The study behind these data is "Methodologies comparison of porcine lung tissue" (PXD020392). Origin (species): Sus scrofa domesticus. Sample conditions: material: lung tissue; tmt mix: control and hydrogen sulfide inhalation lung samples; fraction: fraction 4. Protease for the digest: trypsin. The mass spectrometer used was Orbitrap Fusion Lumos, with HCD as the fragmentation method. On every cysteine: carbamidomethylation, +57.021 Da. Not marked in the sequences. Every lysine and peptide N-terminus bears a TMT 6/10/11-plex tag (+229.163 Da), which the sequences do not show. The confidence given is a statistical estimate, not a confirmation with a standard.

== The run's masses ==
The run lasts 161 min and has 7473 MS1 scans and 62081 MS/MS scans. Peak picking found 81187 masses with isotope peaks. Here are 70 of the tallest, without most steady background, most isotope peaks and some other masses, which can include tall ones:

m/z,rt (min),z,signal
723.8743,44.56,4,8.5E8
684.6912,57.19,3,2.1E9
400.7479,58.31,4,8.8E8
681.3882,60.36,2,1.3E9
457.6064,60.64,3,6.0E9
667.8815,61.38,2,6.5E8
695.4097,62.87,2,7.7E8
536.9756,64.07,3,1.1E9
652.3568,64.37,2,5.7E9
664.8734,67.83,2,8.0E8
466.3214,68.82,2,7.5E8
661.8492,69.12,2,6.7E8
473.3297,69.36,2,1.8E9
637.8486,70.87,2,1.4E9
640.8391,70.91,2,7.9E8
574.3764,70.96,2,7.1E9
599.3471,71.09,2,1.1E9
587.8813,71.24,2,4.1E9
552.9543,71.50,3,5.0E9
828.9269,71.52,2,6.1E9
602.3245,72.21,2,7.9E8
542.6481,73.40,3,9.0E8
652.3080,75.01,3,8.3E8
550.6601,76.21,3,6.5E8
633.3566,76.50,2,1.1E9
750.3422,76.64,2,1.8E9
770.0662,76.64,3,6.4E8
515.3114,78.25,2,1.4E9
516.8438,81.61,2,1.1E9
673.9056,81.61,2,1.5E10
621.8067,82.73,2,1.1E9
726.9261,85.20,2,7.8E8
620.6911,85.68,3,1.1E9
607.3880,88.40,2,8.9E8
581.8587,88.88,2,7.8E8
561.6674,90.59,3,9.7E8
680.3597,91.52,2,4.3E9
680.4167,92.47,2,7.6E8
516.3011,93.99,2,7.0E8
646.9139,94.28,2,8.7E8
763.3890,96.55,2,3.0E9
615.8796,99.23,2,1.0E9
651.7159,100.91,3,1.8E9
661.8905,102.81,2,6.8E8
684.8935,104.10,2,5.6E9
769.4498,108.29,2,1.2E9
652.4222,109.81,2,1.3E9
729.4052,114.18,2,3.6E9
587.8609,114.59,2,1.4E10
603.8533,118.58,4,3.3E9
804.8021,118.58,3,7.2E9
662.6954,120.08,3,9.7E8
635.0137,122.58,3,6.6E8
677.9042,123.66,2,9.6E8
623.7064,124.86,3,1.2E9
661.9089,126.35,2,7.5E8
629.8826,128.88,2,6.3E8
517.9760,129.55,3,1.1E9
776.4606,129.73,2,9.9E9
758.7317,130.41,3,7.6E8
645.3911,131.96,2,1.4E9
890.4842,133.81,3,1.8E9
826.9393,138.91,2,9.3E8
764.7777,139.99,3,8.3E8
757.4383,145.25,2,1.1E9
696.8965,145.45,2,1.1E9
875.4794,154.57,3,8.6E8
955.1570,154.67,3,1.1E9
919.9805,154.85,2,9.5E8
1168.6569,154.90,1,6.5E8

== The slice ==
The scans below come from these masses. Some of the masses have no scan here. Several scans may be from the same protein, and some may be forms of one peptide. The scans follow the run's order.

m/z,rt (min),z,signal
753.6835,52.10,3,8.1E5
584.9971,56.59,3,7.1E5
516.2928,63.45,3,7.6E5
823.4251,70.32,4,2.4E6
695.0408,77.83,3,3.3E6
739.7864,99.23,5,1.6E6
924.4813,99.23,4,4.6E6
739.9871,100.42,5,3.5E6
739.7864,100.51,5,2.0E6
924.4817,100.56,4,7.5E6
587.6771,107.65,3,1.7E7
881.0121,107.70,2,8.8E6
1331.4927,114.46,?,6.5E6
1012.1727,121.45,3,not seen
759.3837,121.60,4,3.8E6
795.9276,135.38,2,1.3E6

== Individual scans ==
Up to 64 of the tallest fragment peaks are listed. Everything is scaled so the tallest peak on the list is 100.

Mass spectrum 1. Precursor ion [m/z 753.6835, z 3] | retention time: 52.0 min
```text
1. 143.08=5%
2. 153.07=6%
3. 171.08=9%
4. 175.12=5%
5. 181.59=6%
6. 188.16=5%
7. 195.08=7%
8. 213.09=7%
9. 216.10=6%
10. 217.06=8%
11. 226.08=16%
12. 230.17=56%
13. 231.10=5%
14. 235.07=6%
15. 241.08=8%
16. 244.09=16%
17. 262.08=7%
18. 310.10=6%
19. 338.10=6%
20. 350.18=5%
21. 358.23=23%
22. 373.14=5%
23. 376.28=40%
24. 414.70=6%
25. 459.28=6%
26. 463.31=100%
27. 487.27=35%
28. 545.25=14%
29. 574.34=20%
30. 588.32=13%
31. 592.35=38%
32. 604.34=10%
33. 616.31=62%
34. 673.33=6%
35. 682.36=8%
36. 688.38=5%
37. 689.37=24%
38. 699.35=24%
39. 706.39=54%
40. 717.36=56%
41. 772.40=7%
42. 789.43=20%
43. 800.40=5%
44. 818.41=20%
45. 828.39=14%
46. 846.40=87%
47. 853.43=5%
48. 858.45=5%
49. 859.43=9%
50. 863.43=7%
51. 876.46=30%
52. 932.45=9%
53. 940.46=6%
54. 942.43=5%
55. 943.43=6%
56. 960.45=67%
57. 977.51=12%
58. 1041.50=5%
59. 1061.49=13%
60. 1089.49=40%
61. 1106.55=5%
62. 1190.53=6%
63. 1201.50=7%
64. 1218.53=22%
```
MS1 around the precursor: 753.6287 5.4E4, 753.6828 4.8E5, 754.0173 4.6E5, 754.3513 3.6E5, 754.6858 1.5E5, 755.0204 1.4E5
Putative peptide: QEETENEETSM(+15.99)NESK
Conf.: 99%
Protein: Endoplasmic reticulum junction formation protein lunapark (LNPK, A0A8D1AU79)
Peaks accounted for:
```text
1. 143.08=5% unassigned
2. 153.07=6% unassigned
3. 171.08=9% unassigned
4. 175.12=5% unassigned
5. 181.59=6% unassigned
6. 188.16=5% unassigned
7. 195.08=7% unassigned
8. 213.09=7% ET-H2O internal
9. 216.10=6% EN-CO internal
10. 217.06=8% SM(+15.99)-H2O internal
11. 226.08=16% EN-H2O internal
12. 230.17=56% cleaved tag
13. 231.10=5% ET internal
14. 235.07=6% SM(+15.99) internal
15. 241.08=8% unassigned
16. 244.09=16% EN internal
17. 262.08=7% M(+15.99)N internal
18. 310.10=6% unassigned
19. 338.10=6% unassigned
20. 350.18=5% unassigned
21. 358.23=23% b1
22. 373.14=5% ENE internal
23. 376.28=40% y1
24. 414.70=6% unassigned
25. 459.28=6% a2
26. 463.31=100% y2
27. 487.27=35% b2
28. 545.25=14% unassigned
29. 574.34=20% y3-H2O
30. 588.32=13% a3
31. 592.35=38% y3
32. 604.34=10% unassigned
33. 616.31=62% b3
34. 673.33=6% unassigned
35. 682.36=8% unassigned
36. 688.38=5% y4-H2O
37. 689.37=24% y4-NH3
38. 699.35=24% b4-H2O
39. 706.39=54% y4
40. 717.36=56% b4
41. 772.40=7% unassigned
42. 789.43=20% y5-CH4SO
43. 800.40=5% unassigned
44. 818.41=20% a5
45. 828.39=14% b5-H2O
46. 846.40=87% b5
47. 853.43=5% y5
48. 858.45=5% unassigned
49. 859.43=9% unassigned
50. 863.43=7% unassigned
51. 876.46=30% y6-CH4SO
52. 932.45=9% a6
53. 940.46=6% y6
54. 942.43=5% b6-H2O
55. 943.43=6% b6-NH3
56. 960.45=67% b6
57. 977.51=12% y7-CH4SO
58. 1041.50=5% y7
59. 1061.49=13% a7
60. 1089.49=40% b7
61. 1106.55=5% y8-CH4SO
62. 1190.53=6% a8
63. 1201.50=7% b8-NH3
64. 1218.53=22% b8
```

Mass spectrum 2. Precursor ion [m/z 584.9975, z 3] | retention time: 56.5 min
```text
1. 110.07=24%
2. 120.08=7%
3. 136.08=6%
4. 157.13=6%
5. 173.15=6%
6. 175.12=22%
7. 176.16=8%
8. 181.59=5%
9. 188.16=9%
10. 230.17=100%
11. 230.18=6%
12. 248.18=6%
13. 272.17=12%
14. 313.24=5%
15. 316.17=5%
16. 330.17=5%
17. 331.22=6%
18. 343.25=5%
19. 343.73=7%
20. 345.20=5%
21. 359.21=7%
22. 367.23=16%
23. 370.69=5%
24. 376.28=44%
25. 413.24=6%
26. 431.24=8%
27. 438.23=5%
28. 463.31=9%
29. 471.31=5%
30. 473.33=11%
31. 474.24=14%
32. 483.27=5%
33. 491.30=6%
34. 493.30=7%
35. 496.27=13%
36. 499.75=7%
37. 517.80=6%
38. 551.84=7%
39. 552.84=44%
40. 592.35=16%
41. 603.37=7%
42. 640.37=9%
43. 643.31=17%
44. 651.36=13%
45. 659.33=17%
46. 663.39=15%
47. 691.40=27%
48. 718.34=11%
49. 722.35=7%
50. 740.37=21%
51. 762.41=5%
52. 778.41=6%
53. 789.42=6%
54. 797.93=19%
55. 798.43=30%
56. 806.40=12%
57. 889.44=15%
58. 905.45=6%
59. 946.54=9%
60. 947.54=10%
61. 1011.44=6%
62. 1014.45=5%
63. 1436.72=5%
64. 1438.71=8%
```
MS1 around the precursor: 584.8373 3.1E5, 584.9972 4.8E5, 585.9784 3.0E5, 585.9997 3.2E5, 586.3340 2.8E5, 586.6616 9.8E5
Putative peptide: EDSGSKPMSK
Conf.: 90%
Protein: Survival of motor neuron-related-splicing factor 30 (SMNDC1, A0A8D0SWD1)
Peaks accounted for:
```text
1. 110.07=24% unassigned
2. 120.08=7% unassigned
3. 136.08=6% unassigned
4. 157.13=6% unassigned
5. 173.15=6% unassigned
6. 175.12=22% unassigned
7. 176.16=8% unassigned
8. 181.59=5% unassigned
9. 188.16=9% unassigned
10. 230.17=100% cleaved tag
11. 230.18=6% unassigned
12. 248.18=6% unassigned
13. 272.17=12% unassigned
14. 313.24=5% unassigned
15. 316.17=5% unassigned
16. 330.17=5% unassigned
17. 331.22=6% a1
18. 343.25=5% unassigned
19. 343.73=7% unassigned
20. 345.20=5% unassigned
21. 359.21=7% b1
22. 367.23=16% unassigned
23. 370.69=5% unassigned
24. 376.28=44% y1
25. 413.24=6% unassigned
26. 431.24=8% unassigned
27. 438.23=5% unassigned
28. 463.31=9% y2
29. 471.31=5% unassigned
30. 473.33=11% unassigned
31. 474.24=14% b2
32. 483.27=5% unassigned
33. 491.30=6% unassigned
34. 493.30=7% unassigned
35. 496.27=13% unassigned
36. 499.75=7% unassigned
37. 517.80=6% unassigned
38. 551.84=7% unassigned
39. 552.84=44% unassigned
40. 592.35=16% unassigned
41. 603.37=7% unassigned
42. 640.37=9% y8^2
43. 643.31=17% unassigned
44. 651.36=13% unassigned
45. 659.33=17% unassigned
46. 663.39=15% unassigned
47. 691.40=27% y4
48. 718.34=11% unassigned
49. 722.35=7% unassigned
50. 740.37=21% unassigned
51. 762.41=5% unassigned
52. 778.41=6% unassigned
53. 789.42=6% unassigned
54. 797.93=19% unassigned
55. 798.43=30% unassigned
56. 806.40=12% unassigned
57. 889.44=15% unassigned
58. 905.45=6% unassigned
59. 946.54=9% unassigned
60. 947.54=10% unassigned
61. 1011.44=6% unassigned
62. 1014.45=5% unassigned
63. 1436.72=5% unassigned
64. 1438.71=8% unassigned
```

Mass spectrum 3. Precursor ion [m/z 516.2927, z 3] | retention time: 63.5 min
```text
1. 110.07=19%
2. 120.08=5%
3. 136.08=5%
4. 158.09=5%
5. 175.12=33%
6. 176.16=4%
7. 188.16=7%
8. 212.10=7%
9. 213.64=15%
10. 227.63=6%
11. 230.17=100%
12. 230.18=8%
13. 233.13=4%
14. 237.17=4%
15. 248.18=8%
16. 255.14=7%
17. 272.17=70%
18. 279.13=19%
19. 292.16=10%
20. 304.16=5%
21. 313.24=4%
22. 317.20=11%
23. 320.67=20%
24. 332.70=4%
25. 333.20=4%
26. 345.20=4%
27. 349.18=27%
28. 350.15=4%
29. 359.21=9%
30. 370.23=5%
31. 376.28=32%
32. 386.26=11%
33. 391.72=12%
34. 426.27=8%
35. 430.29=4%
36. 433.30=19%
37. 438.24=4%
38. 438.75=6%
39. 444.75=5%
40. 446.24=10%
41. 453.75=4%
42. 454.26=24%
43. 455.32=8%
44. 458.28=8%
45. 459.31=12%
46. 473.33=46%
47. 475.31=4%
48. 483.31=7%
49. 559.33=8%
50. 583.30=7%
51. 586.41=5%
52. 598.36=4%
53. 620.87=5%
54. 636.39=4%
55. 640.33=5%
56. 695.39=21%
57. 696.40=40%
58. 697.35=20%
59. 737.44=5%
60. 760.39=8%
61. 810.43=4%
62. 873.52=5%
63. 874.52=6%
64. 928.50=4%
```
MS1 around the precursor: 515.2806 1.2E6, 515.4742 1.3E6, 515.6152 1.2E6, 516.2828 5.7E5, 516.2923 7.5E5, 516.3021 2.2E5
Putative peptide: SHEGGITKPY
Conf.: 99%
Protein: C2H2-type domain-containing protein (VEZF1, A0A8D1M5K3)
Peaks accounted for:
```text
1. 110.07=19% immonium H
2. 120.08=5% unassigned
3. 136.08=5% immonium Y
4. 158.09=5% unassigned
5. 175.12=33% unassigned
6. 176.16=4% unassigned
7. 188.16=7% unassigned
8. 212.10=7% unassigned
9. 213.64=15% unassigned
10. 227.63=6% b2^2
11. 230.17=100% cleaved tag
12. 230.18=8% unassigned
13. 233.13=4% unassigned
14. 237.17=4% unassigned
15. 248.18=8% unassigned
16. 255.14=7% unassigned
17. 272.17=70% unassigned
18. 279.13=19% y2
19. 292.16=10% b3^2
20. 304.16=5% unassigned
21. 313.24=4% unassigned
22. 317.20=11% b1
23. 320.67=20% b4^2
24. 332.70=4% unassigned
25. 333.20=4% unassigned
26. 345.20=4% unassigned
27. 349.18=27% b5^2
28. 350.15=4% unassigned
29. 359.21=9% unassigned
30. 370.23=5% unassigned
31. 376.28=32% unassigned
32. 386.26=11% unassigned
33. 391.72=12% unassigned
34. 426.27=8% a2
35. 430.29=4% unassigned
36. 433.30=19% unassigned
37. 438.24=4% unassigned
38. 438.75=6% unassigned
39. 444.75=5% unassigned
40. 446.24=10% unassigned
41. 453.75=4% unassigned
42. 454.26=24% b2
43. 455.32=8% unassigned
44. 458.28=8% unassigned
45. 459.31=12% unassigned
46. 473.33=46% unassigned
47. 475.31=4% unassigned
48. 483.31=7% unassigned
49. 559.33=8% unassigned
50. 583.30=7% b3
51. 586.41=5% unassigned
52. 598.36=4% unassigned
53. 620.87=5% unassigned
54. 636.39=4% y3
55. 640.33=5% b4
56. 695.39=21% unassigned
57. 696.40=40% unassigned
58. 697.35=20% b5
59. 737.44=5% y4
60. 760.39=8% unassigned
61. 810.43=4% b6
62. 873.52=5% unassigned
63. 874.52=6% unassigned
64. 928.50=4% unassigned
```

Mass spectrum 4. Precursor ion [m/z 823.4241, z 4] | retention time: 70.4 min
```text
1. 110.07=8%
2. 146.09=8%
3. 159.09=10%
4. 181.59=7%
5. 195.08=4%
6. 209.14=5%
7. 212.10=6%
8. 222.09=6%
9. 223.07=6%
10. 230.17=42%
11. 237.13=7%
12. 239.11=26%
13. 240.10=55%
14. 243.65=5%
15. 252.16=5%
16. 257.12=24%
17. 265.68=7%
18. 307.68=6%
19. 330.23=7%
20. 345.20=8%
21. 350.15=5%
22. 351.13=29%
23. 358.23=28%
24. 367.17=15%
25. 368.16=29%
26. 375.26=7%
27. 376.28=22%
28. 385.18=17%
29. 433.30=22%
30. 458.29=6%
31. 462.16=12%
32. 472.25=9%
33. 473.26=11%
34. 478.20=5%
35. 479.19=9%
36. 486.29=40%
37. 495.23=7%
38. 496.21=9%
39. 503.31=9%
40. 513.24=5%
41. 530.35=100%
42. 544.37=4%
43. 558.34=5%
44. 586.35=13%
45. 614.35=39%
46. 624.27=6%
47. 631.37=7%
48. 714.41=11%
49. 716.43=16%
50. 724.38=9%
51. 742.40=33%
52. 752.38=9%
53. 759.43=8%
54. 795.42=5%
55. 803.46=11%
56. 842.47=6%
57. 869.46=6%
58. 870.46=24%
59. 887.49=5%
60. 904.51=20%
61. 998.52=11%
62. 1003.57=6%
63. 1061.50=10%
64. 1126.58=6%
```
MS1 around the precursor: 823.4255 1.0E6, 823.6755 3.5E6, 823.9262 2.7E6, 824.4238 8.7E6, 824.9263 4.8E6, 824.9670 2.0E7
Putative peptide: QQQQQQQQQQQQQQQHVTSWPGK
Conf.: 99%
Protein: C2H2-type domain-containing protein (VEZF1, A0A8D1M5K3)
Peaks accounted for:
```text
1. 110.07=8% immonium H
2. 146.09=8% unassigned
3. 159.09=10% immonium W
4. 181.59=7% unassigned
5. 195.08=4% unassigned
6. 209.14=5% HV-CO internal
7. 212.10=6% unassigned
8. 222.09=6% unassigned
9. 223.07=6% unassigned
10. 230.17=42% cleaved tag
11. 237.13=7% HV internal
12. 239.11=26% unassigned
13. 240.10=55% unassigned
14. 243.65=5% unassigned
15. 252.16=5% unassigned
16. 257.12=24% QQ internal
17. 265.68=7% y3^2
18. 307.68=6% unassigned
19. 330.23=7% a1
20. 345.20=8% unassigned
21. 350.15=5% unassigned
22. 351.13=29% unassigned
23. 358.23=28% b1
24. 367.17=15% unassigned
25. 368.16=29% unassigned
26. 375.26=7% unassigned
27. 376.28=22% y1
28. 385.18=17% QQQ internal
29. 433.30=22% y2
30. 458.29=6% a2
31. 462.16=12% unassigned
32. 472.25=9% unassigned
33. 473.26=11% unassigned
34. 478.20=5% unassigned
35. 479.19=9% unassigned
36. 486.29=40% b2
37. 495.23=7% unassigned
38. 496.21=9% unassigned
39. 503.31=9% unassigned
40. 513.24=5% QQQQ internal
41. 530.35=100% y3
42. 544.37=4% unassigned
43. 558.34=5% unassigned
44. 586.35=13% a3
45. 614.35=39% b3
46. 624.27=6% unassigned
47. 631.37=7% unassigned
48. 714.41=11% a4
49. 716.43=16% y4
50. 724.38=9% unassigned
51. 742.40=33% b4
52. 752.38=9% unassigned
53. 759.43=8% unassigned
54. 795.42=5% unassigned
55. 803.46=11% y5
56. 842.47=6% a5
57. 869.46=6% unassigned
58. 870.46=24% b5
59. 887.49=5% unassigned
60. 904.51=20% y6
61. 998.52=11% b6
62. 1003.57=6% y7
63. 1061.50=10% unassigned
64. 1126.58=6% b7
```

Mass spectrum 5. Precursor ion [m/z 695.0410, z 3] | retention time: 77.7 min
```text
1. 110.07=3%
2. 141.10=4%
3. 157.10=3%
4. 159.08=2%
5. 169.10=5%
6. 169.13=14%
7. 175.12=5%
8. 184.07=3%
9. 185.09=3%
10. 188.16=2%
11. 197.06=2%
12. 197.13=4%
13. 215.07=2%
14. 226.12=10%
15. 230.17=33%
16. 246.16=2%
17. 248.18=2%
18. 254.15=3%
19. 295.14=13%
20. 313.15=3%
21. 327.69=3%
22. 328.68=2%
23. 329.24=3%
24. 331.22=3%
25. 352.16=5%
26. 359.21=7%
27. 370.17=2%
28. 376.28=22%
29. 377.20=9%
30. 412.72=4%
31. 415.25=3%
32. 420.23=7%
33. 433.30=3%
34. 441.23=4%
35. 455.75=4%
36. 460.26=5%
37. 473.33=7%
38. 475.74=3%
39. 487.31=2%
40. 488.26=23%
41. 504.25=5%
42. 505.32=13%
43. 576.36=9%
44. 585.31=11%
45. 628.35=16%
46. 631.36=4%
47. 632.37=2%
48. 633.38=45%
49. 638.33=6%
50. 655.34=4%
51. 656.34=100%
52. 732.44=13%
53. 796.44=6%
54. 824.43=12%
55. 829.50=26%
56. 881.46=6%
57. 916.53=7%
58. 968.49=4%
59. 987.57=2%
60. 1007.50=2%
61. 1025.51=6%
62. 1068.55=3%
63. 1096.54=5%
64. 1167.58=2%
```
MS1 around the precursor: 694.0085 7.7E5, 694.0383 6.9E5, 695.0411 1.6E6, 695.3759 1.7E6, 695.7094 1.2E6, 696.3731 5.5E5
Putative peptide: EEPAPAGSGAASPVGAEK
Conf.: 99%
Protein: Myristoylated alanine-rich C-kinase substrate (MARCKS, A0A4X1V961)
Peaks accounted for:
```text
1. 110.07=3% unassigned
2. 141.10=4% PA-CO internal
3. 157.10=3% VG internal
4. 159.08=2% AS internal
5. 169.10=5% PA internal
6. 169.13=14% PV-CO internal
7. 175.12=5% unassigned
8. 184.07=3% unassigned
9. 185.09=3% SP internal
10. 188.16=2% unassigned
11. 197.06=2% unassigned
12. 197.13=4% PV internal
13. 215.07=2% unassigned
14. 226.12=10% PAG internal
15. 230.17=33% cleaved tag
16. 246.16=2% unassigned
17. 248.18=2% unassigned
18. 254.15=3% PVG internal
19. 295.14=13% unassigned
20. 313.15=3% PAGS internal
21. 327.69=3% unassigned
22. 328.68=2% unassigned
23. 329.24=3% unassigned
24. 331.22=3% a1
25. 352.16=5% unassigned
26. 359.21=7% b1
27. 370.17=2% PAGSG internal
28. 376.28=22% y1
29. 377.20=9% unassigned
30. 412.72=4% unassigned
31. 415.25=3% y6^2
32. 420.23=7% unassigned
33. 433.30=3% unassigned
34. 441.23=4% unassigned
35. 455.75=4% unassigned
36. 460.26=5% a2
37. 473.33=7% unassigned
38. 475.74=3% unassigned
39. 487.31=2% y2-H2O
40. 488.26=23% b2
41. 504.25=5% unassigned
42. 505.32=13% y2
43. 576.36=9% y3
44. 585.31=11% b3
45. 628.35=16% a4
46. 631.36=4% unassigned
47. 632.37=2% unassigned
48. 633.38=45% y4
49. 638.33=6% b4-H2O
50. 655.34=4% unassigned
51. 656.34=100% b4
52. 732.44=13% y5
53. 796.44=6% a6
54. 824.43=12% b6
55. 829.50=26% y6
56. 881.46=6% b7
57. 916.53=7% y7
58. 968.49=4% b8
59. 987.57=2% y8
60. 1007.50=2% b9-H2O
61. 1025.51=6% b9
62. 1068.55=3% a10
63. 1096.54=5% b10
64. 1167.58=2% b11
```

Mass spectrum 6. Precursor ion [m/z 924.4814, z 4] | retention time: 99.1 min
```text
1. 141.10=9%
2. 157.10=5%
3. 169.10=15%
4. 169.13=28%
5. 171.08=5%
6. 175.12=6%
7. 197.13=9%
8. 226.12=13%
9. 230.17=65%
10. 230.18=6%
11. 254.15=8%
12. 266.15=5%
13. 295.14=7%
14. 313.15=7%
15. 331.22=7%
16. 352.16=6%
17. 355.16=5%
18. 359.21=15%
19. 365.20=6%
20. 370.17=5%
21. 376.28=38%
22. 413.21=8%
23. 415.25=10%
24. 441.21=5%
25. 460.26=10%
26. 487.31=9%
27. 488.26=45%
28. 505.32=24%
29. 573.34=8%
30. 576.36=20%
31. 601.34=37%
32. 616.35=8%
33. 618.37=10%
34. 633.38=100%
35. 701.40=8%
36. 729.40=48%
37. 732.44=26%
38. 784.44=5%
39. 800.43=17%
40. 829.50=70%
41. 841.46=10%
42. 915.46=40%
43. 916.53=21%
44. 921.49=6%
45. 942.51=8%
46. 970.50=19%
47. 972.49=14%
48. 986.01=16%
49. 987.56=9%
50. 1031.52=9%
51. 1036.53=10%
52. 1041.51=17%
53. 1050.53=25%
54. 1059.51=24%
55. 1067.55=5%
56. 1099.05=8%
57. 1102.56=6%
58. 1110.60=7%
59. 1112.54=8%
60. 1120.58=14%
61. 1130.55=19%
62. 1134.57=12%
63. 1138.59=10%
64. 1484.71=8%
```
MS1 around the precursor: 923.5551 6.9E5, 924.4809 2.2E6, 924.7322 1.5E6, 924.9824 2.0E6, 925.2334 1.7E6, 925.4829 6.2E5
Compared with scan 5, this peptide measures about 1611.80 Da heavier. The peaks in common include scan 5's y2, y3, y4, y5, y6, y6^2, y7 and y8.
Putative peptide: EELQAN(+0.98)GSAPAADKEEPAPAGSGAASPVGAEK
Conf.: 99%
Protein: Myristoylated alanine-rich C-kinase substrate (MARCKS, A0A4X1V961)
Peaks accounted for:
```text
1. 141.10=9% AP-CO internal
2. 157.10=5% VG internal
3. 169.10=15% AP internal
4. 169.13=28% PV-CO internal
5. 171.08=5% unassigned
6. 175.12=6% unassigned
7. 197.13=9% PV internal
8. 226.12=13% PAG internal
9. 230.17=65% cleaved tag
10. 230.18=6% unassigned
11. 254.15=8% PVG internal
12. 266.15=5% PAP internal
13. 295.14=7% unassigned
14. 313.15=7% GSAP internal
15. 331.22=7% a1
16. 352.16=6% unassigned
17. 355.16=5% PAAD internal
18. 359.21=15% b1
19. 365.20=6% unassigned
20. 370.17=5% PAGSG internal
21. 376.28=38% y1
22. 413.21=8% unassigned
23. 415.25=10% y6^2
24. 441.21=5% PAGSGA internal
25. 460.26=10% a2
26. 487.31=9% y2-H2O
27. 488.26=45% b2
28. 505.32=24% y2
29. 573.34=8% a3
30. 576.36=20% y3
31. 601.34=37% b3
32. 616.35=8% y4-NH3
33. 618.37=10% unassigned
34. 633.38=100% y4
35. 701.40=8% a4
36. 729.40=48% b4
37. 732.44=26% y5
38. 784.44=5% unassigned
39. 800.43=17% b5
40. 829.50=70% y6
41. 841.46=10% PAADKE internal
42. 915.46=40% b6
43. 916.53=21% y7
44. 921.49=6% b14^2
45. 942.51=8% unassigned
46. 970.50=19% unassigned
47. 972.49=14% b7
48. 986.01=16% b15^2
49. 987.56=9% y8
50. 1031.52=9% a8
51. 1036.53=10% unassigned
52. 1041.51=17% b8-H2O
53. 1050.53=25% b16^2
54. 1059.51=24% b8
55. 1067.55=5% unassigned
56. 1099.05=8% b17^2
57. 1102.56=6% a9
58. 1110.60=7% unassigned
59. 1112.54=8% b9-H2O
60. 1120.58=14% unassigned
61. 1130.55=19% b9
62. 1134.57=12% b18^2
63. 1138.59=10% unassigned
64. 1484.71=8% b13
```

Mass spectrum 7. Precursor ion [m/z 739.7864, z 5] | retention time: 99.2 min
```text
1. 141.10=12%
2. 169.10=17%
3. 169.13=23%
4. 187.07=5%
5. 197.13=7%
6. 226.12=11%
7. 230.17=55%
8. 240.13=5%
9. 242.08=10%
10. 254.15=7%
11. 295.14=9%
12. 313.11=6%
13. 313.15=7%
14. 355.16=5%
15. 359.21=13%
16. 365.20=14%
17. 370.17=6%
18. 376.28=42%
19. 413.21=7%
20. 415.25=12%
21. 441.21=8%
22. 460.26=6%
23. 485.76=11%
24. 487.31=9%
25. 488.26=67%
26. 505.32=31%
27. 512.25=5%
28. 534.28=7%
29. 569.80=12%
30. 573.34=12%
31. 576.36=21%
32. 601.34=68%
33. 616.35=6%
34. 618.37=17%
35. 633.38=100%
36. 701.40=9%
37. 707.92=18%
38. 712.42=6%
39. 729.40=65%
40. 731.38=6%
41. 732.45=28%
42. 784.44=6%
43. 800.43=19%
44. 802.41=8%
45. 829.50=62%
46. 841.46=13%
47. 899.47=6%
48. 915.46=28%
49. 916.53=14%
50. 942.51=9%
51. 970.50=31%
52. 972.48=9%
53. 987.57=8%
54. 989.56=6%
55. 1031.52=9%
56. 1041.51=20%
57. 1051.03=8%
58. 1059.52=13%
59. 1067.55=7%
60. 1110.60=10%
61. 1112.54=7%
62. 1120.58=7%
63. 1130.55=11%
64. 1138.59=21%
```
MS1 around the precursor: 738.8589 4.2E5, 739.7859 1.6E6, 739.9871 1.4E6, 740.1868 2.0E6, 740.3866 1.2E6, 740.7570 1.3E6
Same neutral mass as scan 6, at another charge and at about the same time. Recurring here: that scan's y2, y3, y4, y5, y6, y6^2, y7 and y8.
Putative peptide: EELQAN(+0.98)GSAPAADKEEPAPAGSGAASPVGAEK
Conf.: 99%
Protein: Myristoylated alanine-rich C-kinase substrate (MARCKS, A0A4X1V961)
Peaks accounted for:
```text
1. 141.10=12% AP-CO internal
2. 169.10=17% AP internal
3. 169.13=23% PV-CO internal
4. 187.07=5% AN(+0.98) internal
5. 197.13=7% PV internal
6. 226.12=11% PAG internal
7. 230.17=55% cleaved tag
8. 240.13=5% APA internal
9. 242.08=10% unassigned
10. 254.15=7% PVG internal
11. 295.14=9% unassigned
12. 313.11=6% unassigned
13. 313.15=7% GSAP internal
14. 355.16=5% PAAD internal
15. 359.21=13% b1
16. 365.20=14% unassigned
17. 370.17=6% PAGSG internal
18. 376.28=42% y1
19. 413.21=7% unassigned
20. 415.25=12% y6^2
21. 441.21=8% PAGSGA internal
22. 460.26=6% a2
23. 485.76=11% unassigned
24. 487.31=9% y2-H2O
25. 488.26=67% b2
26. 505.32=31% y2
27. 512.25=5% unassigned
28. 534.28=7% unassigned
29. 569.80=12% unassigned
30. 573.34=12% a3
31. 576.36=21% y3
32. 601.34=68% b3
33. 616.35=6% y4-NH3
34. 618.37=17% unassigned
35. 633.38=100% y4
36. 701.40=9% a4
37. 707.92=18% unassigned
38. 712.42=6% PAADK internal
39. 729.40=65% b4
40. 731.38=6% DKEE internal
41. 732.45=28% y5
42. 784.44=6% unassigned
43. 800.43=19% b5
44. 802.41=8% unassigned
45. 829.50=62% y6
46. 841.46=13% PAADKE internal
47. 899.47=6% unassigned
48. 915.46=28% b6
49. 916.53=14% y7
50. 942.51=9% unassigned
51. 970.50=31% unassigned
52. 972.48=9% b7
53. 987.57=8% y8
54. 989.56=6% unassigned
55. 1031.52=9% a8
56. 1041.51=20% b8-H2O
57. 1051.03=8% unassigned
58. 1059.52=13% b8
59. 1067.55=7% unassigned
60. 1110.60=10% unassigned
61. 1112.54=7% b9-H2O
62. 1120.58=7% unassigned
63. 1130.55=11% b9
64. 1138.59=21% unassigned
```

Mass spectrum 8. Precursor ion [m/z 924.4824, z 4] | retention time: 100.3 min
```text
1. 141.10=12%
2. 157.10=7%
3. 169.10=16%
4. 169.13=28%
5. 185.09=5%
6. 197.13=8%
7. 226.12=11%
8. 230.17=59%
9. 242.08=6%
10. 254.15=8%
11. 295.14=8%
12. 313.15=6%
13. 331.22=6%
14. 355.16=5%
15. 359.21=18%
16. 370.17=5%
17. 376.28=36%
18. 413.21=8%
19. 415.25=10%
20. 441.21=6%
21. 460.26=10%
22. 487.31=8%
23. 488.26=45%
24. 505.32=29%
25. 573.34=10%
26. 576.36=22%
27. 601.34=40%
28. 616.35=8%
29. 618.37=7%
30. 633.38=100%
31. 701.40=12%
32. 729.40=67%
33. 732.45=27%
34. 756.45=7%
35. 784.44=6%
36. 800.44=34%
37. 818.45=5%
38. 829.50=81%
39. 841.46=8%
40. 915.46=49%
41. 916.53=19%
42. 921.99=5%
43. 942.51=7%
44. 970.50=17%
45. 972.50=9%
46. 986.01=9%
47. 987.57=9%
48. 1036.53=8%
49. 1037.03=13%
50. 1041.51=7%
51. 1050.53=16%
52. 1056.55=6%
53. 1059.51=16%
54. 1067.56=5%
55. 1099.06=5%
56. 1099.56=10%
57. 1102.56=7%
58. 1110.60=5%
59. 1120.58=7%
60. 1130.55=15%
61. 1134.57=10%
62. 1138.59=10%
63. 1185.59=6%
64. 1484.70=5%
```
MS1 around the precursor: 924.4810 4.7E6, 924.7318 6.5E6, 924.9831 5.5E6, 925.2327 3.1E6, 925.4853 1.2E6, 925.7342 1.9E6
The same precursor as scan 6. The peaks in common include that scan's y2, y3, y4, y5, y6, y6^2, y7 and y8.
Putative peptide: EELQAN(+0.98)GSAPAADKEEPAPAGSGAASPVGAEK
Conf.: 99%
Protein: Myristoylated alanine-rich C-kinase substrate (MARCKS, A0A4X1V961)
Peaks accounted for:
```text
1. 141.10=12% AP-CO internal
2. 157.10=7% VG internal
3. 169.10=16% AP internal
4. 169.13=28% PV-CO internal
5. 185.09=5% SP internal
6. 197.13=8% PV internal
7. 226.12=11% PAG internal
8. 230.17=59% cleaved tag
9. 242.08=6% unassigned
10. 254.15=8% PVG internal
11. 295.14=8% unassigned
12. 313.15=6% GSAP internal
13. 331.22=6% a1
14. 355.16=5% PAAD internal
15. 359.21=18% b1
16. 370.17=5% PAGSG internal
17. 376.28=36% y1
18. 413.21=8% unassigned
19. 415.25=10% y6^2
20. 441.21=6% PAGSGA internal
21. 460.26=10% a2
22. 487.31=8% y2-H2O
23. 488.26=45% b2
24. 505.32=29% y2
25. 573.34=10% a3
26. 576.36=22% y3
27. 601.34=40% b3
28. 616.35=8% y4-NH3
29. 618.37=7% unassigned
30. 633.38=100% y4
31. 701.40=12% a4
32. 729.40=67% b4
33. 732.45=27% y5
34. 756.45=7% unassigned
35. 784.44=6% unassigned
36. 800.44=34% b5
37. 818.45=5% unassigned
38. 829.50=81% y6
39. 841.46=8% PAADKE internal
40. 915.46=49% b6
41. 916.53=19% y7
42. 921.99=5% unassigned
43. 942.51=7% unassigned
44. 970.50=17% unassigned
45. 972.50=9% unassigned
46. 986.01=9% b15^2
47. 987.57=9% y8
48. 1036.53=8% unassigned
49. 1037.03=13% unassigned
50. 1041.51=7% b8-H2O
51. 1050.53=16% b16^2
52. 1056.55=6% unassigned
53. 1059.51=16% b8
54. 1067.56=5% unassigned
55. 1099.06=5% b17^2
56. 1099.56=10% b17^2 iso1
57. 1102.56=7% a9
58. 1110.60=5% unassigned
59. 1120.58=7% unassigned
60. 1130.55=15% b9
61. 1134.57=10% b18^2
62. 1138.59=10% unassigned
63. 1185.59=6% unassigned
64. 1484.70=5% b13
```

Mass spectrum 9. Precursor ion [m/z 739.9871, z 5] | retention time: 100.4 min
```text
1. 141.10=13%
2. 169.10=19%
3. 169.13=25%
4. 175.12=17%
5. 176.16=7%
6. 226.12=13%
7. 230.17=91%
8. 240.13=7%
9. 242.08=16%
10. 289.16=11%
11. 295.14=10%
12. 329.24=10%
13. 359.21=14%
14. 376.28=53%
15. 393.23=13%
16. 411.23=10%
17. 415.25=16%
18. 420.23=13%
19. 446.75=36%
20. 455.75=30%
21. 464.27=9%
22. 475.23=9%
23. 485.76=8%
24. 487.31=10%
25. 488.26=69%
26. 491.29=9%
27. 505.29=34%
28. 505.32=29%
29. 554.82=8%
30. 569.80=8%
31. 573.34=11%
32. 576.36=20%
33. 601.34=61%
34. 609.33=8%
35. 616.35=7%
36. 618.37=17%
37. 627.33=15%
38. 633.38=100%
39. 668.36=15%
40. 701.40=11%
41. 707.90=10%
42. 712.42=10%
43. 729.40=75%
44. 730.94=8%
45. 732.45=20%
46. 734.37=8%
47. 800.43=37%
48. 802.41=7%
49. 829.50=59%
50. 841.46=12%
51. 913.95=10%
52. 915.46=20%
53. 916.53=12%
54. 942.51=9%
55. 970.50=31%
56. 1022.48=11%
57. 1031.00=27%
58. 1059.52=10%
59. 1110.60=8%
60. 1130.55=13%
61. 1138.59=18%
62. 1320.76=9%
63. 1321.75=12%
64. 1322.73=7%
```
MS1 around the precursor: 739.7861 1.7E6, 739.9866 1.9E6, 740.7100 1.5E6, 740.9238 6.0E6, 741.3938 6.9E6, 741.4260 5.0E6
Putative peptide: EELQAN(+0.98)GSAPAADKEEPAPAGSGAASPVGAEK with an M+1 precursor
Conf.: 90%
Protein: Myristoylated alanine-rich C-kinase substrate (MARCKS, A0A4X1V961)
Peaks accounted for:
```text
1. 141.10=13% AP-CO internal
2. 169.10=19% AP internal
3. 169.13=25% unassigned
4. 175.12=17% unassigned
5. 176.16=7% unassigned
6. 226.12=13% PAG internal
7. 230.17=91% cleaved tag
8. 240.13=7% APA internal
9. 242.08=16% unassigned
10. 289.16=11% unassigned
11. 295.14=10% unassigned
12. 329.24=10% unassigned
13. 359.21=14% b1
14. 376.28=53% y1
15. 393.23=13% unassigned
16. 411.23=10% unassigned
17. 415.25=16% y6^2
18. 420.23=13% unassigned
19. 446.75=36% unassigned
20. 455.75=30% unassigned
21. 464.27=9% unassigned
22. 475.23=9% unassigned
23. 485.76=8% unassigned
24. 487.31=10% y2-H2O
25. 488.26=69% b2
26. 491.29=9% unassigned
27. 505.29=34% unassigned
28. 505.32=29% y2
29. 554.82=8% unassigned
30. 569.80=8% unassigned
31. 573.34=11% a3
32. 576.36=20% y3
33. 601.34=61% b3
34. 609.33=8% unassigned
35. 616.35=7% y4-NH3
36. 618.37=17% unassigned
37. 627.33=15% unassigned
38. 633.38=100% y4
39. 668.36=15% unassigned
40. 701.40=11% a4
41. 707.90=10% unassigned
42. 712.42=10% PAADK internal
43. 729.40=75% b4
44. 730.94=8% unassigned
45. 732.45=20% y5
46. 734.37=8% unassigned
47. 800.43=37% b5
48. 802.41=7% unassigned
49. 829.50=59% y6
50. 841.46=12% PAADKE internal
51. 913.95=10% unassigned
52. 915.46=20% b6
53. 916.53=12% y7
54. 942.51=9% unassigned
55. 970.50=31% unassigned
56. 1022.48=11% unassigned
57. 1031.00=27% unassigned
58. 1059.52=10% b8
59. 1110.60=8% unassigned
60. 1130.55=13% b9
61. 1138.59=18% unassigned
62. 1320.76=9% unassigned
63. 1321.75=12% unassigned
64. 1322.73=7% unassigned
```

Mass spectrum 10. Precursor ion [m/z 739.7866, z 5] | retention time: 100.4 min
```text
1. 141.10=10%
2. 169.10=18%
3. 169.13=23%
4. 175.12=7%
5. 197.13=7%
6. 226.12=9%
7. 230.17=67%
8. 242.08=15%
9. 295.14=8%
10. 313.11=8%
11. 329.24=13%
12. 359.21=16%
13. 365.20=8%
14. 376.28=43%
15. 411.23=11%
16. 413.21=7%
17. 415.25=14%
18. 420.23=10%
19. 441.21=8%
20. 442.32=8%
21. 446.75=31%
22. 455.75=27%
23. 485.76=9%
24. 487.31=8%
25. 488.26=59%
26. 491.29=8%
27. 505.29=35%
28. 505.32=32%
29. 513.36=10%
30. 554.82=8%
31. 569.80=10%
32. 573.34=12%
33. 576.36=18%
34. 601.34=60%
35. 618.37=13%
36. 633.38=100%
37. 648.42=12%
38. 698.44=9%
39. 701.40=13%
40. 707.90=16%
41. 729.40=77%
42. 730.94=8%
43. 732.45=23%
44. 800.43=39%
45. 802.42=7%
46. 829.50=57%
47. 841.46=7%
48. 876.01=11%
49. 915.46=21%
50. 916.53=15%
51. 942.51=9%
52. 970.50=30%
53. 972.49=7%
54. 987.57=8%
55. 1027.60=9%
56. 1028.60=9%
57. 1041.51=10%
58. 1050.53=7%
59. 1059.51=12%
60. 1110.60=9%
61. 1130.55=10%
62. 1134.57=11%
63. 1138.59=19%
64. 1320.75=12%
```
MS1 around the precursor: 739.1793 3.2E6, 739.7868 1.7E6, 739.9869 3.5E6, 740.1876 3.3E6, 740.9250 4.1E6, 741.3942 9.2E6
Same neutral mass as scan 6, in a different charge state. The peaks in common include scan 6's y2, y3, y4, y5, y6, y6^2, y7 and y8.
Putative peptide: EELQAN(+0.98)GSAPAADKEEPAPAGSGAASPVGAEK
Conf.: 99%
Protein: Myristoylated alanine-rich C-kinase substrate (MARCKS, A0A4X1V961)
Peaks accounted for:
```text
1. 141.10=10% AP-CO internal
2. 169.10=18% AP internal
3. 169.13=23% PV-CO internal
4. 175.12=7% unassigned
5. 197.13=7% PV internal
6. 226.12=9% PAG internal
7. 230.17=67% cleaved tag
8. 242.08=15% unassigned
9. 295.14=8% unassigned
10. 313.11=8% unassigned
11. 329.24=13% unassigned
12. 359.21=16% b1
13. 365.20=8% unassigned
14. 376.28=43% y1
15. 411.23=11% unassigned
16. 413.21=7% unassigned
17. 415.25=14% y6^2
18. 420.23=10% unassigned
19. 441.21=8% PAGSGA internal
20. 442.32=8% unassigned
21. 446.75=31% unassigned
22. 455.75=27% unassigned
23. 485.76=9% unassigned
24. 487.31=8% y2-H2O
25. 488.26=59% b2
26. 491.29=8% unassigned
27. 505.29=35% unassigned
28. 505.32=32% y2
29. 513.36=10% unassigned
30. 554.82=8% unassigned
31. 569.80=10% unassigned
32. 573.34=12% a3
33. 576.36=18% y3
34. 601.34=60% b3
35. 618.37=13% unassigned
36. 633.38=100% y4
37. 648.42=12% unassigned
38. 698.44=9% unassigned
39. 701.40=13% a4
40. 707.90=16% unassigned
41. 729.40=77% b4
42. 730.94=8% unassigned
43. 732.45=23% y5
44. 800.43=39% b5
45. 802.42=7% unassigned
46. 829.50=57% y6
47. 841.46=7% PAADKE internal
48. 876.01=11% unassigned
49. 915.46=21% b6
50. 916.53=15% y7
51. 942.51=9% unassigned
52. 970.50=30% unassigned
53. 972.49=7% b7
54. 987.57=8% y8
55. 1027.60=9% unassigned
56. 1028.60=9% unassigned
57. 1041.51=10% b8-H2O
58. 1050.53=7% b16^2
59. 1059.51=12% b8
60. 1110.60=9% unassigned
61. 1130.55=10% b9
62. 1134.57=11% b18^2
63. 1138.59=19% unassigned
64. 1320.75=12% unassigned
```

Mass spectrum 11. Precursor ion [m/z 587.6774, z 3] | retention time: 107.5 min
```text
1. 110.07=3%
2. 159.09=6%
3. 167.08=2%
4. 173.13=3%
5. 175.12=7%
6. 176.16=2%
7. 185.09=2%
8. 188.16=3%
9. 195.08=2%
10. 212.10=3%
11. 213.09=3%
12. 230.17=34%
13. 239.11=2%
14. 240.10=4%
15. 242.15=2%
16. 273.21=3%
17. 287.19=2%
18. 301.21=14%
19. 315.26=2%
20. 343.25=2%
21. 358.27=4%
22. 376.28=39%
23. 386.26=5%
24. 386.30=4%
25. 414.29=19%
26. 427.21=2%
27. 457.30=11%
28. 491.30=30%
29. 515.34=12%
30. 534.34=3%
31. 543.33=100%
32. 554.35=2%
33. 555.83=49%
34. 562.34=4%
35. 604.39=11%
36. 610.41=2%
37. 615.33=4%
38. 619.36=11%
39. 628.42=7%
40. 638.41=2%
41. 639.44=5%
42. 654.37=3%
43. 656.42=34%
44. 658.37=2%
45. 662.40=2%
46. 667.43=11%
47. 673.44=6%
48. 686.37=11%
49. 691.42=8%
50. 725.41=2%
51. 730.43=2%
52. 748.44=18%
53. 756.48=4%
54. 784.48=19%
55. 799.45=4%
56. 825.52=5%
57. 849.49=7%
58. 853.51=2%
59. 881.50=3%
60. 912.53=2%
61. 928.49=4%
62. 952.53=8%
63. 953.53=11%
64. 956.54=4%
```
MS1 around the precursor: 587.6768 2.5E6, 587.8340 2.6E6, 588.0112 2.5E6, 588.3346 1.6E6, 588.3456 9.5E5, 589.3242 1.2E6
Putative peptide: ALEIQQTGSLDK
Conf.: 99%
Protein: Cytochrome P450 4B1 (A0A8D0W4K3)
Peaks accounted for:
```text
1. 110.07=3% unassigned
2. 159.09=6% unassigned
3. 167.08=2% unassigned
4. 173.13=3% unassigned
5. 175.12=7% unassigned
6. 176.16=2% unassigned
7. 185.09=2% unassigned
8. 188.16=3% unassigned
9. 195.08=2% unassigned
10. 212.10=3% unassigned
11. 213.09=3% unassigned
12. 230.17=34% cleaved tag
13. 239.11=2% unassigned
14. 240.10=4% unassigned
15. 242.15=2% IQ internal
16. 273.21=3% a1
17. 287.19=2% unassigned
18. 301.21=14% b1
19. 315.26=2% unassigned
20. 343.25=2% unassigned
21. 358.27=4% y1-H2O
22. 376.28=39% y1
23. 386.26=5% unassigned
24. 386.30=4% a2
25. 414.29=19% b2
26. 427.21=2% unassigned
27. 457.30=11% unassigned
28. 491.30=30% y2
29. 515.34=12% a3
30. 534.34=3% unassigned
31. 543.33=100% b3
32. 554.35=2% unassigned
33. 555.83=49% unassigned
34. 562.34=4% unassigned
35. 604.39=11% y3
36. 610.41=2% unassigned
37. 615.33=4% unassigned
38. 619.36=11% unassigned
39. 628.42=7% a4
40. 638.41=2% b4-H2O
41. 639.44=5% unassigned
42. 654.37=3% unassigned
43. 656.42=34% b4
44. 658.37=2% unassigned
45. 662.40=2% unassigned
46. 667.43=11% unassigned
47. 673.44=6% unassigned
48. 686.37=11% unassigned
49. 691.42=8% y4
50. 725.41=2% unassigned
51. 730.43=2% y5-H2O
52. 748.44=18% y5
53. 756.48=4% a5
54. 784.48=19% b5
55. 799.45=4% unassigned
56. 825.52=5% unassigned
57. 849.49=7% y6
58. 853.51=2% unassigned
59. 881.50=3% unassigned
60. 912.53=2% b6
61. 928.49=4% unassigned
62. 952.53=8% unassigned
63. 953.53=11% unassigned
64. 956.54=4% unassigned
```

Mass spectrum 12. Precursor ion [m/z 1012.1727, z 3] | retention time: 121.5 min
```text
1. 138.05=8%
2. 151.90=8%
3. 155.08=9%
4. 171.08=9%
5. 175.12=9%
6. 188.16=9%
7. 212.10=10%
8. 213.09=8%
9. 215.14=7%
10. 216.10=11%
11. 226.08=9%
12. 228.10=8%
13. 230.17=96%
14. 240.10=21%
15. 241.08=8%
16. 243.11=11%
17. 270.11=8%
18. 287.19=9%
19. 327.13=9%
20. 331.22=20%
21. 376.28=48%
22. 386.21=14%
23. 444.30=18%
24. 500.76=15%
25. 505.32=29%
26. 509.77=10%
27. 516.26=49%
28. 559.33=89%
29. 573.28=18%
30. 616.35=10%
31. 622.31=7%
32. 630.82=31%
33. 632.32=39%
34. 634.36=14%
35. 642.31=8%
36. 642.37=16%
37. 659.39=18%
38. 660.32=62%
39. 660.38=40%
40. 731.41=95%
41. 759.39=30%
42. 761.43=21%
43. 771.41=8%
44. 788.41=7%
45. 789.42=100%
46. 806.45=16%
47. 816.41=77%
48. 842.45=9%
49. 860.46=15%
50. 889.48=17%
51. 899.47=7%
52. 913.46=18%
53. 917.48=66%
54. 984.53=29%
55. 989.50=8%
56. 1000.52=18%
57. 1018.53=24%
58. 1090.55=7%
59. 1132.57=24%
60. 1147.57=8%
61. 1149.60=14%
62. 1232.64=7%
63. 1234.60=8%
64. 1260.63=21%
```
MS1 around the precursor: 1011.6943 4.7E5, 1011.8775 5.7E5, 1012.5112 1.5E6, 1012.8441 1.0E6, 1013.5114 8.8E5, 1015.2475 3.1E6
Putative peptide: TLDTEQTNQVIEQASGTEEPEEK
Conf.: 99%
Protein: Endoplasmic reticulum junction formation protein lunapark (LNPK, A0A8D1AU79)
Peaks accounted for:
```text
1. 138.05=8% unassigned
2. 151.90=8% unassigned
3. 155.08=9% unassigned
4. 171.08=9% unassigned
5. 175.12=9% unassigned
6. 188.16=9% unassigned
7. 212.10=10% unassigned
8. 213.09=8% unassigned
9. 215.14=7% unassigned
10. 216.10=11% TN internal
11. 226.08=9% unassigned
12. 228.10=8% unassigned
13. 230.17=96% cleaved tag
14. 240.10=21% unassigned
15. 241.08=8% unassigned
16. 243.11=11% NQ internal
17. 270.11=8% unassigned
18. 287.19=9% unassigned
19. 327.13=9% unassigned
20. 331.22=20% b1
21. 376.28=48% y1
22. 386.21=14% unassigned
23. 444.30=18% b2
24. 500.76=15% unassigned
25. 505.32=29% y2
26. 509.77=10% unassigned
27. 516.26=49% unassigned
28. 559.33=89% b3
29. 573.28=18% unassigned
30. 616.35=10% y3-H2O
31. 622.31=7% unassigned
32. 630.82=31% unassigned
33. 632.32=39% unassigned
34. 634.36=14% y3
35. 642.31=8% unassigned
36. 642.37=16% b4-H2O
37. 659.39=18% unassigned
38. 660.32=62% unassigned
39. 660.38=40% b4
40. 731.41=95% y4
41. 759.39=30% unassigned
42. 761.43=21% a5
43. 771.41=8% b5-H2O
44. 788.41=7% unassigned
45. 789.42=100% b5
46. 806.45=16% unassigned
47. 816.41=77% unassigned
48. 842.45=9% y5-H2O
49. 860.46=15% y5
50. 889.48=17% a6
51. 899.47=7% b6-H2O
52. 913.46=18% unassigned
53. 917.48=66% b6
54. 984.53=29% unassigned
55. 989.50=8% y6
56. 1000.52=18% b7-H2O
57. 1018.53=24% b7
58. 1090.55=7% y7
59. 1132.57=24% b8
60. 1147.57=8% y8
61. 1149.60=14% unassigned
62. 1232.64=7% a9
63. 1234.60=8% y9
64. 1260.63=21% b9
```

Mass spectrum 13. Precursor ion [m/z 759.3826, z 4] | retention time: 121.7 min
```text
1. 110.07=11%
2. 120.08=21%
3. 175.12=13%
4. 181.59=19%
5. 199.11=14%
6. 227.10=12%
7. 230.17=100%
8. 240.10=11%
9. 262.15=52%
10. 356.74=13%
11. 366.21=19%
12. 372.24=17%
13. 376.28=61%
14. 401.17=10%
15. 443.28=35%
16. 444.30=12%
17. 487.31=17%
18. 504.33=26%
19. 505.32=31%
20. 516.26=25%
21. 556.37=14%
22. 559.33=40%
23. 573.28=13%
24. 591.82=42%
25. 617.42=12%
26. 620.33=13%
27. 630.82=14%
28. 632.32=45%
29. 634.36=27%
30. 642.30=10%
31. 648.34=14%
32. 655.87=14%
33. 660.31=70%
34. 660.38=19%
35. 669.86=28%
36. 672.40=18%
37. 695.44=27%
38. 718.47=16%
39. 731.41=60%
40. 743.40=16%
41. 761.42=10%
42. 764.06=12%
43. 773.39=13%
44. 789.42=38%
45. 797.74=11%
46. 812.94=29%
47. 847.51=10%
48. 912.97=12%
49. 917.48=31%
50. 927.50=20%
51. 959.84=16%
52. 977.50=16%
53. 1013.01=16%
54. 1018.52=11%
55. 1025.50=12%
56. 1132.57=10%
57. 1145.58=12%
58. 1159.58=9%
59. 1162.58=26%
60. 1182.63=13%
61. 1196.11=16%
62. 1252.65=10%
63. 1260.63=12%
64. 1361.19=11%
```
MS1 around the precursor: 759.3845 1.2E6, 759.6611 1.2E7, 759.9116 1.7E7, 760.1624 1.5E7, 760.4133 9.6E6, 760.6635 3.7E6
Same neutral mass as scan 12, at another charge and at about the same time. Recurring here: scan 12's b6, b7, b8, b9, y1, y2, y3 and y4.
Putative peptide: TLDTEQTNQVIEQASGTEEPEEK
Conf.: 99%
Protein: Endoplasmic reticulum junction formation protein lunapark (LNPK, A0A8D1AU79)
Peaks accounted for:
```text
1. 110.07=11% unassigned
2. 120.08=21% unassigned
3. 175.12=13% unassigned
4. 181.59=19% unassigned
5. 199.11=14% unassigned
6. 227.10=12% unassigned
7. 230.17=100% cleaved tag
8. 240.10=11% unassigned
9. 262.15=52% unassigned
10. 356.74=13% unassigned
11. 366.21=19% y4^2
12. 372.24=17% unassigned
13. 376.28=61% y1
14. 401.17=10% unassigned
15. 443.28=35% unassigned
16. 444.30=12% b2
17. 487.31=17% y2-H2O
18. 504.33=26% unassigned
19. 505.32=31% y2
20. 516.26=25% unassigned
21. 556.37=14% unassigned
22. 559.33=40% b3
23. 573.28=13% unassigned
24. 591.82=42% unassigned
25. 617.42=12% unassigned
26. 620.33=13% unassigned
27. 630.82=14% unassigned
28. 632.32=45% unassigned
29. 634.36=27% y3
30. 642.30=10% unassigned
31. 648.34=14% unassigned
32. 655.87=14% unassigned
33. 660.31=70% unassigned
34. 660.38=19% b4
35. 669.86=28% unassigned
36. 672.40=18% unassigned
37. 695.44=27% unassigned
38. 718.47=16% unassigned
39. 731.41=60% y4
40. 743.40=16% unassigned
41. 761.42=10% a5
42. 764.06=12% unassigned
43. 773.39=13% unassigned
44. 789.42=38% b5
45. 797.74=11% unassigned
46. 812.94=29% unassigned
47. 847.51=10% unassigned
48. 912.97=12% unassigned
49. 917.48=31% b6
50. 927.50=20% unassigned
51. 959.84=16% unassigned
52. 977.50=16% unassigned
53. 1013.01=16% unassigned
54. 1018.52=11% b7
55. 1025.50=12% unassigned
56. 1132.57=10% b8
57. 1145.58=12% unassigned
58. 1159.58=9% unassigned
59. 1162.58=26% unassigned
60. 1182.63=13% unassigned
61. 1196.11=16% unassigned
62. 1252.65=10% unassigned
63. 1260.63=12% b9
64. 1361.19=11% unassigned
```

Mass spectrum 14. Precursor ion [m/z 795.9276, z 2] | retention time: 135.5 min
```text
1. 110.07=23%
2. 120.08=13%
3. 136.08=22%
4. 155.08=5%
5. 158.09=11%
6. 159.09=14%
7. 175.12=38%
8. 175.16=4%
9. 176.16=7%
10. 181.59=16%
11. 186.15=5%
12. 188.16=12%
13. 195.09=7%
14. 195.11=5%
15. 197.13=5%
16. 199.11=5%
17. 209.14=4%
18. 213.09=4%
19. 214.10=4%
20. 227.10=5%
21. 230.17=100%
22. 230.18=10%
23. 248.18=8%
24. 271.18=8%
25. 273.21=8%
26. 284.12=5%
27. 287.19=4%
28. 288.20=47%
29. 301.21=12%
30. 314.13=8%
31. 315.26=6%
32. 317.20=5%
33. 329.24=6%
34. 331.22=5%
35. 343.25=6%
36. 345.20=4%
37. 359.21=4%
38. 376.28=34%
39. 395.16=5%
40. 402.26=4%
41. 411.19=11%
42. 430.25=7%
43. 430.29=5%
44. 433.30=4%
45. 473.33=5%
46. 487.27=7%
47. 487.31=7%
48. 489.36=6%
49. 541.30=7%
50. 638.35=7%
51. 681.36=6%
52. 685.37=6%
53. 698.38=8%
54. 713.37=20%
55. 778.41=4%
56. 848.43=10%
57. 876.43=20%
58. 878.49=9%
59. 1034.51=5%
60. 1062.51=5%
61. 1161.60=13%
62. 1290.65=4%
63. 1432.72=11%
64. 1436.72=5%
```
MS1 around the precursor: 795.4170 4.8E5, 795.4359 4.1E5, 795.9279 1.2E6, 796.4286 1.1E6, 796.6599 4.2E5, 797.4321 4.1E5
Putative peptide: AEGPEYWQLLR
Conf.: 99%
Protein: Transcobalamin-2 (TCN2, A0A8D0YJ35)
Peaks accounted for:
```text
1. 110.07=23% unassigned
2. 120.08=13% unassigned
3. 136.08=22% immonium Y
4. 155.08=5% unassigned
5. 158.09=11% y1-NH3
6. 159.09=14% immonium W
7. 175.12=38% y1
8. 175.16=4% unassigned
9. 176.16=7% unassigned
10. 181.59=16% unassigned
11. 186.15=5% unassigned
12. 188.16=12% unassigned
13. 195.09=7% unassigned
14. 195.11=5% unassigned
15. 197.13=5% unassigned
16. 199.11=5% unassigned
17. 209.14=4% unassigned
18. 213.09=4% unassigned
19. 214.10=4% unassigned
20. 227.10=5% unassigned
21. 230.17=100% cleaved tag
22. 230.18=10% unassigned
23. 248.18=8% unassigned
24. 271.18=8% y2-NH3
25. 273.21=8% a1
26. 284.12=5% EGP internal
27. 287.19=4% unassigned
28. 288.20=47% y2
29. 301.21=12% b1
30. 314.13=8% unassigned
31. 315.26=6% unassigned
32. 317.20=5% unassigned
33. 329.24=6% unassigned
34. 331.22=5% unassigned
35. 343.25=6% unassigned
36. 345.20=4% unassigned
37. 359.21=4% unassigned
38. 376.28=34% unassigned
39. 395.16=5% unassigned
40. 402.26=4% a2
41. 411.19=11% unassigned
42. 430.25=7% b2
43. 430.29=5% unassigned
44. 433.30=4% unassigned
45. 473.33=5% unassigned
46. 487.27=7% b3
47. 487.31=7% unassigned
48. 489.36=6% unassigned
49. 541.30=7% unassigned
50. 638.35=7% unassigned
51. 681.36=6% unassigned
52. 685.37=6% a5
53. 698.38=8% unassigned
54. 713.37=20% b5
55. 778.41=4% unassigned
56. 848.43=10% a6
57. 876.43=20% b6
58. 878.49=9% y6
59. 1034.51=5% a7
60. 1062.51=5% b7
61. 1161.60=13% y9
62. 1290.65=4% y10
63. 1432.72=11% unassigned
64. 1436.72=5% unassigned
```

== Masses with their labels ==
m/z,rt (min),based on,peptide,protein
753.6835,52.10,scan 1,QEETENEETSM(+15.99)NESK,LNPK
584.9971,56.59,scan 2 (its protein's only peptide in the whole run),EDSGSKPMSK,SMNDC1 (rests on one peptide)
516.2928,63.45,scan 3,SHEGGITKPY,VEZF1
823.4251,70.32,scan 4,QQQQQQQQQQQQQQQHVTSWPGK,VEZF1
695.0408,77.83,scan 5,EEPAPAGSGAASPVGAEK,MARCKS
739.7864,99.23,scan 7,EELQAN(+0.98)GSAPAADKEEPAPAGSGAASPVGAEK,MARCKS
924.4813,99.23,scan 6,EELQAN(+0.98)GSAPAADKEEPAPAGSGAASPVGAEK,MARCKS
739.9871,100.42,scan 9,EELQAN(+0.98)GSAPAADKEEPAPAGSGAASPVGAEK with an M+1 precursor,MARCKS
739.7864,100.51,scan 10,EELQAN(+0.98)GSAPAADKEEPAPAGSGAASPVGAEK,MARCKS
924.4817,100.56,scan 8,EELQAN(+0.98)GSAPAADKEEPAPAGSGAASPVGAEK,MARCKS
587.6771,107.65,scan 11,ALEIQQTGSLDK,Cytochrome P450 4B1 (A0A8D0W4K3)
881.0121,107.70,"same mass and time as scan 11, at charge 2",ALEIQQTGSLDK,Cytochrome P450 4B1 (A0A8D0W4K3)
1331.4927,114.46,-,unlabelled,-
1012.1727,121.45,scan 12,TLDTEQTNQVIEQASGTEEPEEK,LNPK
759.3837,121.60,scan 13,TLDTEQTNQVIEQASGTEEPEEK,LNPK
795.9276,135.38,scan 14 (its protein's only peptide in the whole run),AEGPEYWQLLR,TCN2 (rests on one peptide)

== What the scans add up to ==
- Scans 1, 12 and 13: 2 peptides of Endoplasmic reticulum junction formation protein lunapark (LNPK, A0A8D1AU79). These scans cover residues 371-408 of its 429 residues.
- Scans 3 and 4: 2 peptides of C2H2-type domain-containing protein (VEZF1, A0A8D1M5K3). These scans cover residues 231-240 and 346-368 of its 527 residues.
- Scans 5, 6, 7, 8, 9 and 10: 2 peptides of Myristoylated alanine-rich C-kinase substrate (MARCKS, A0A4X1V961). These scans cover residues 56-87 of its 467 residues.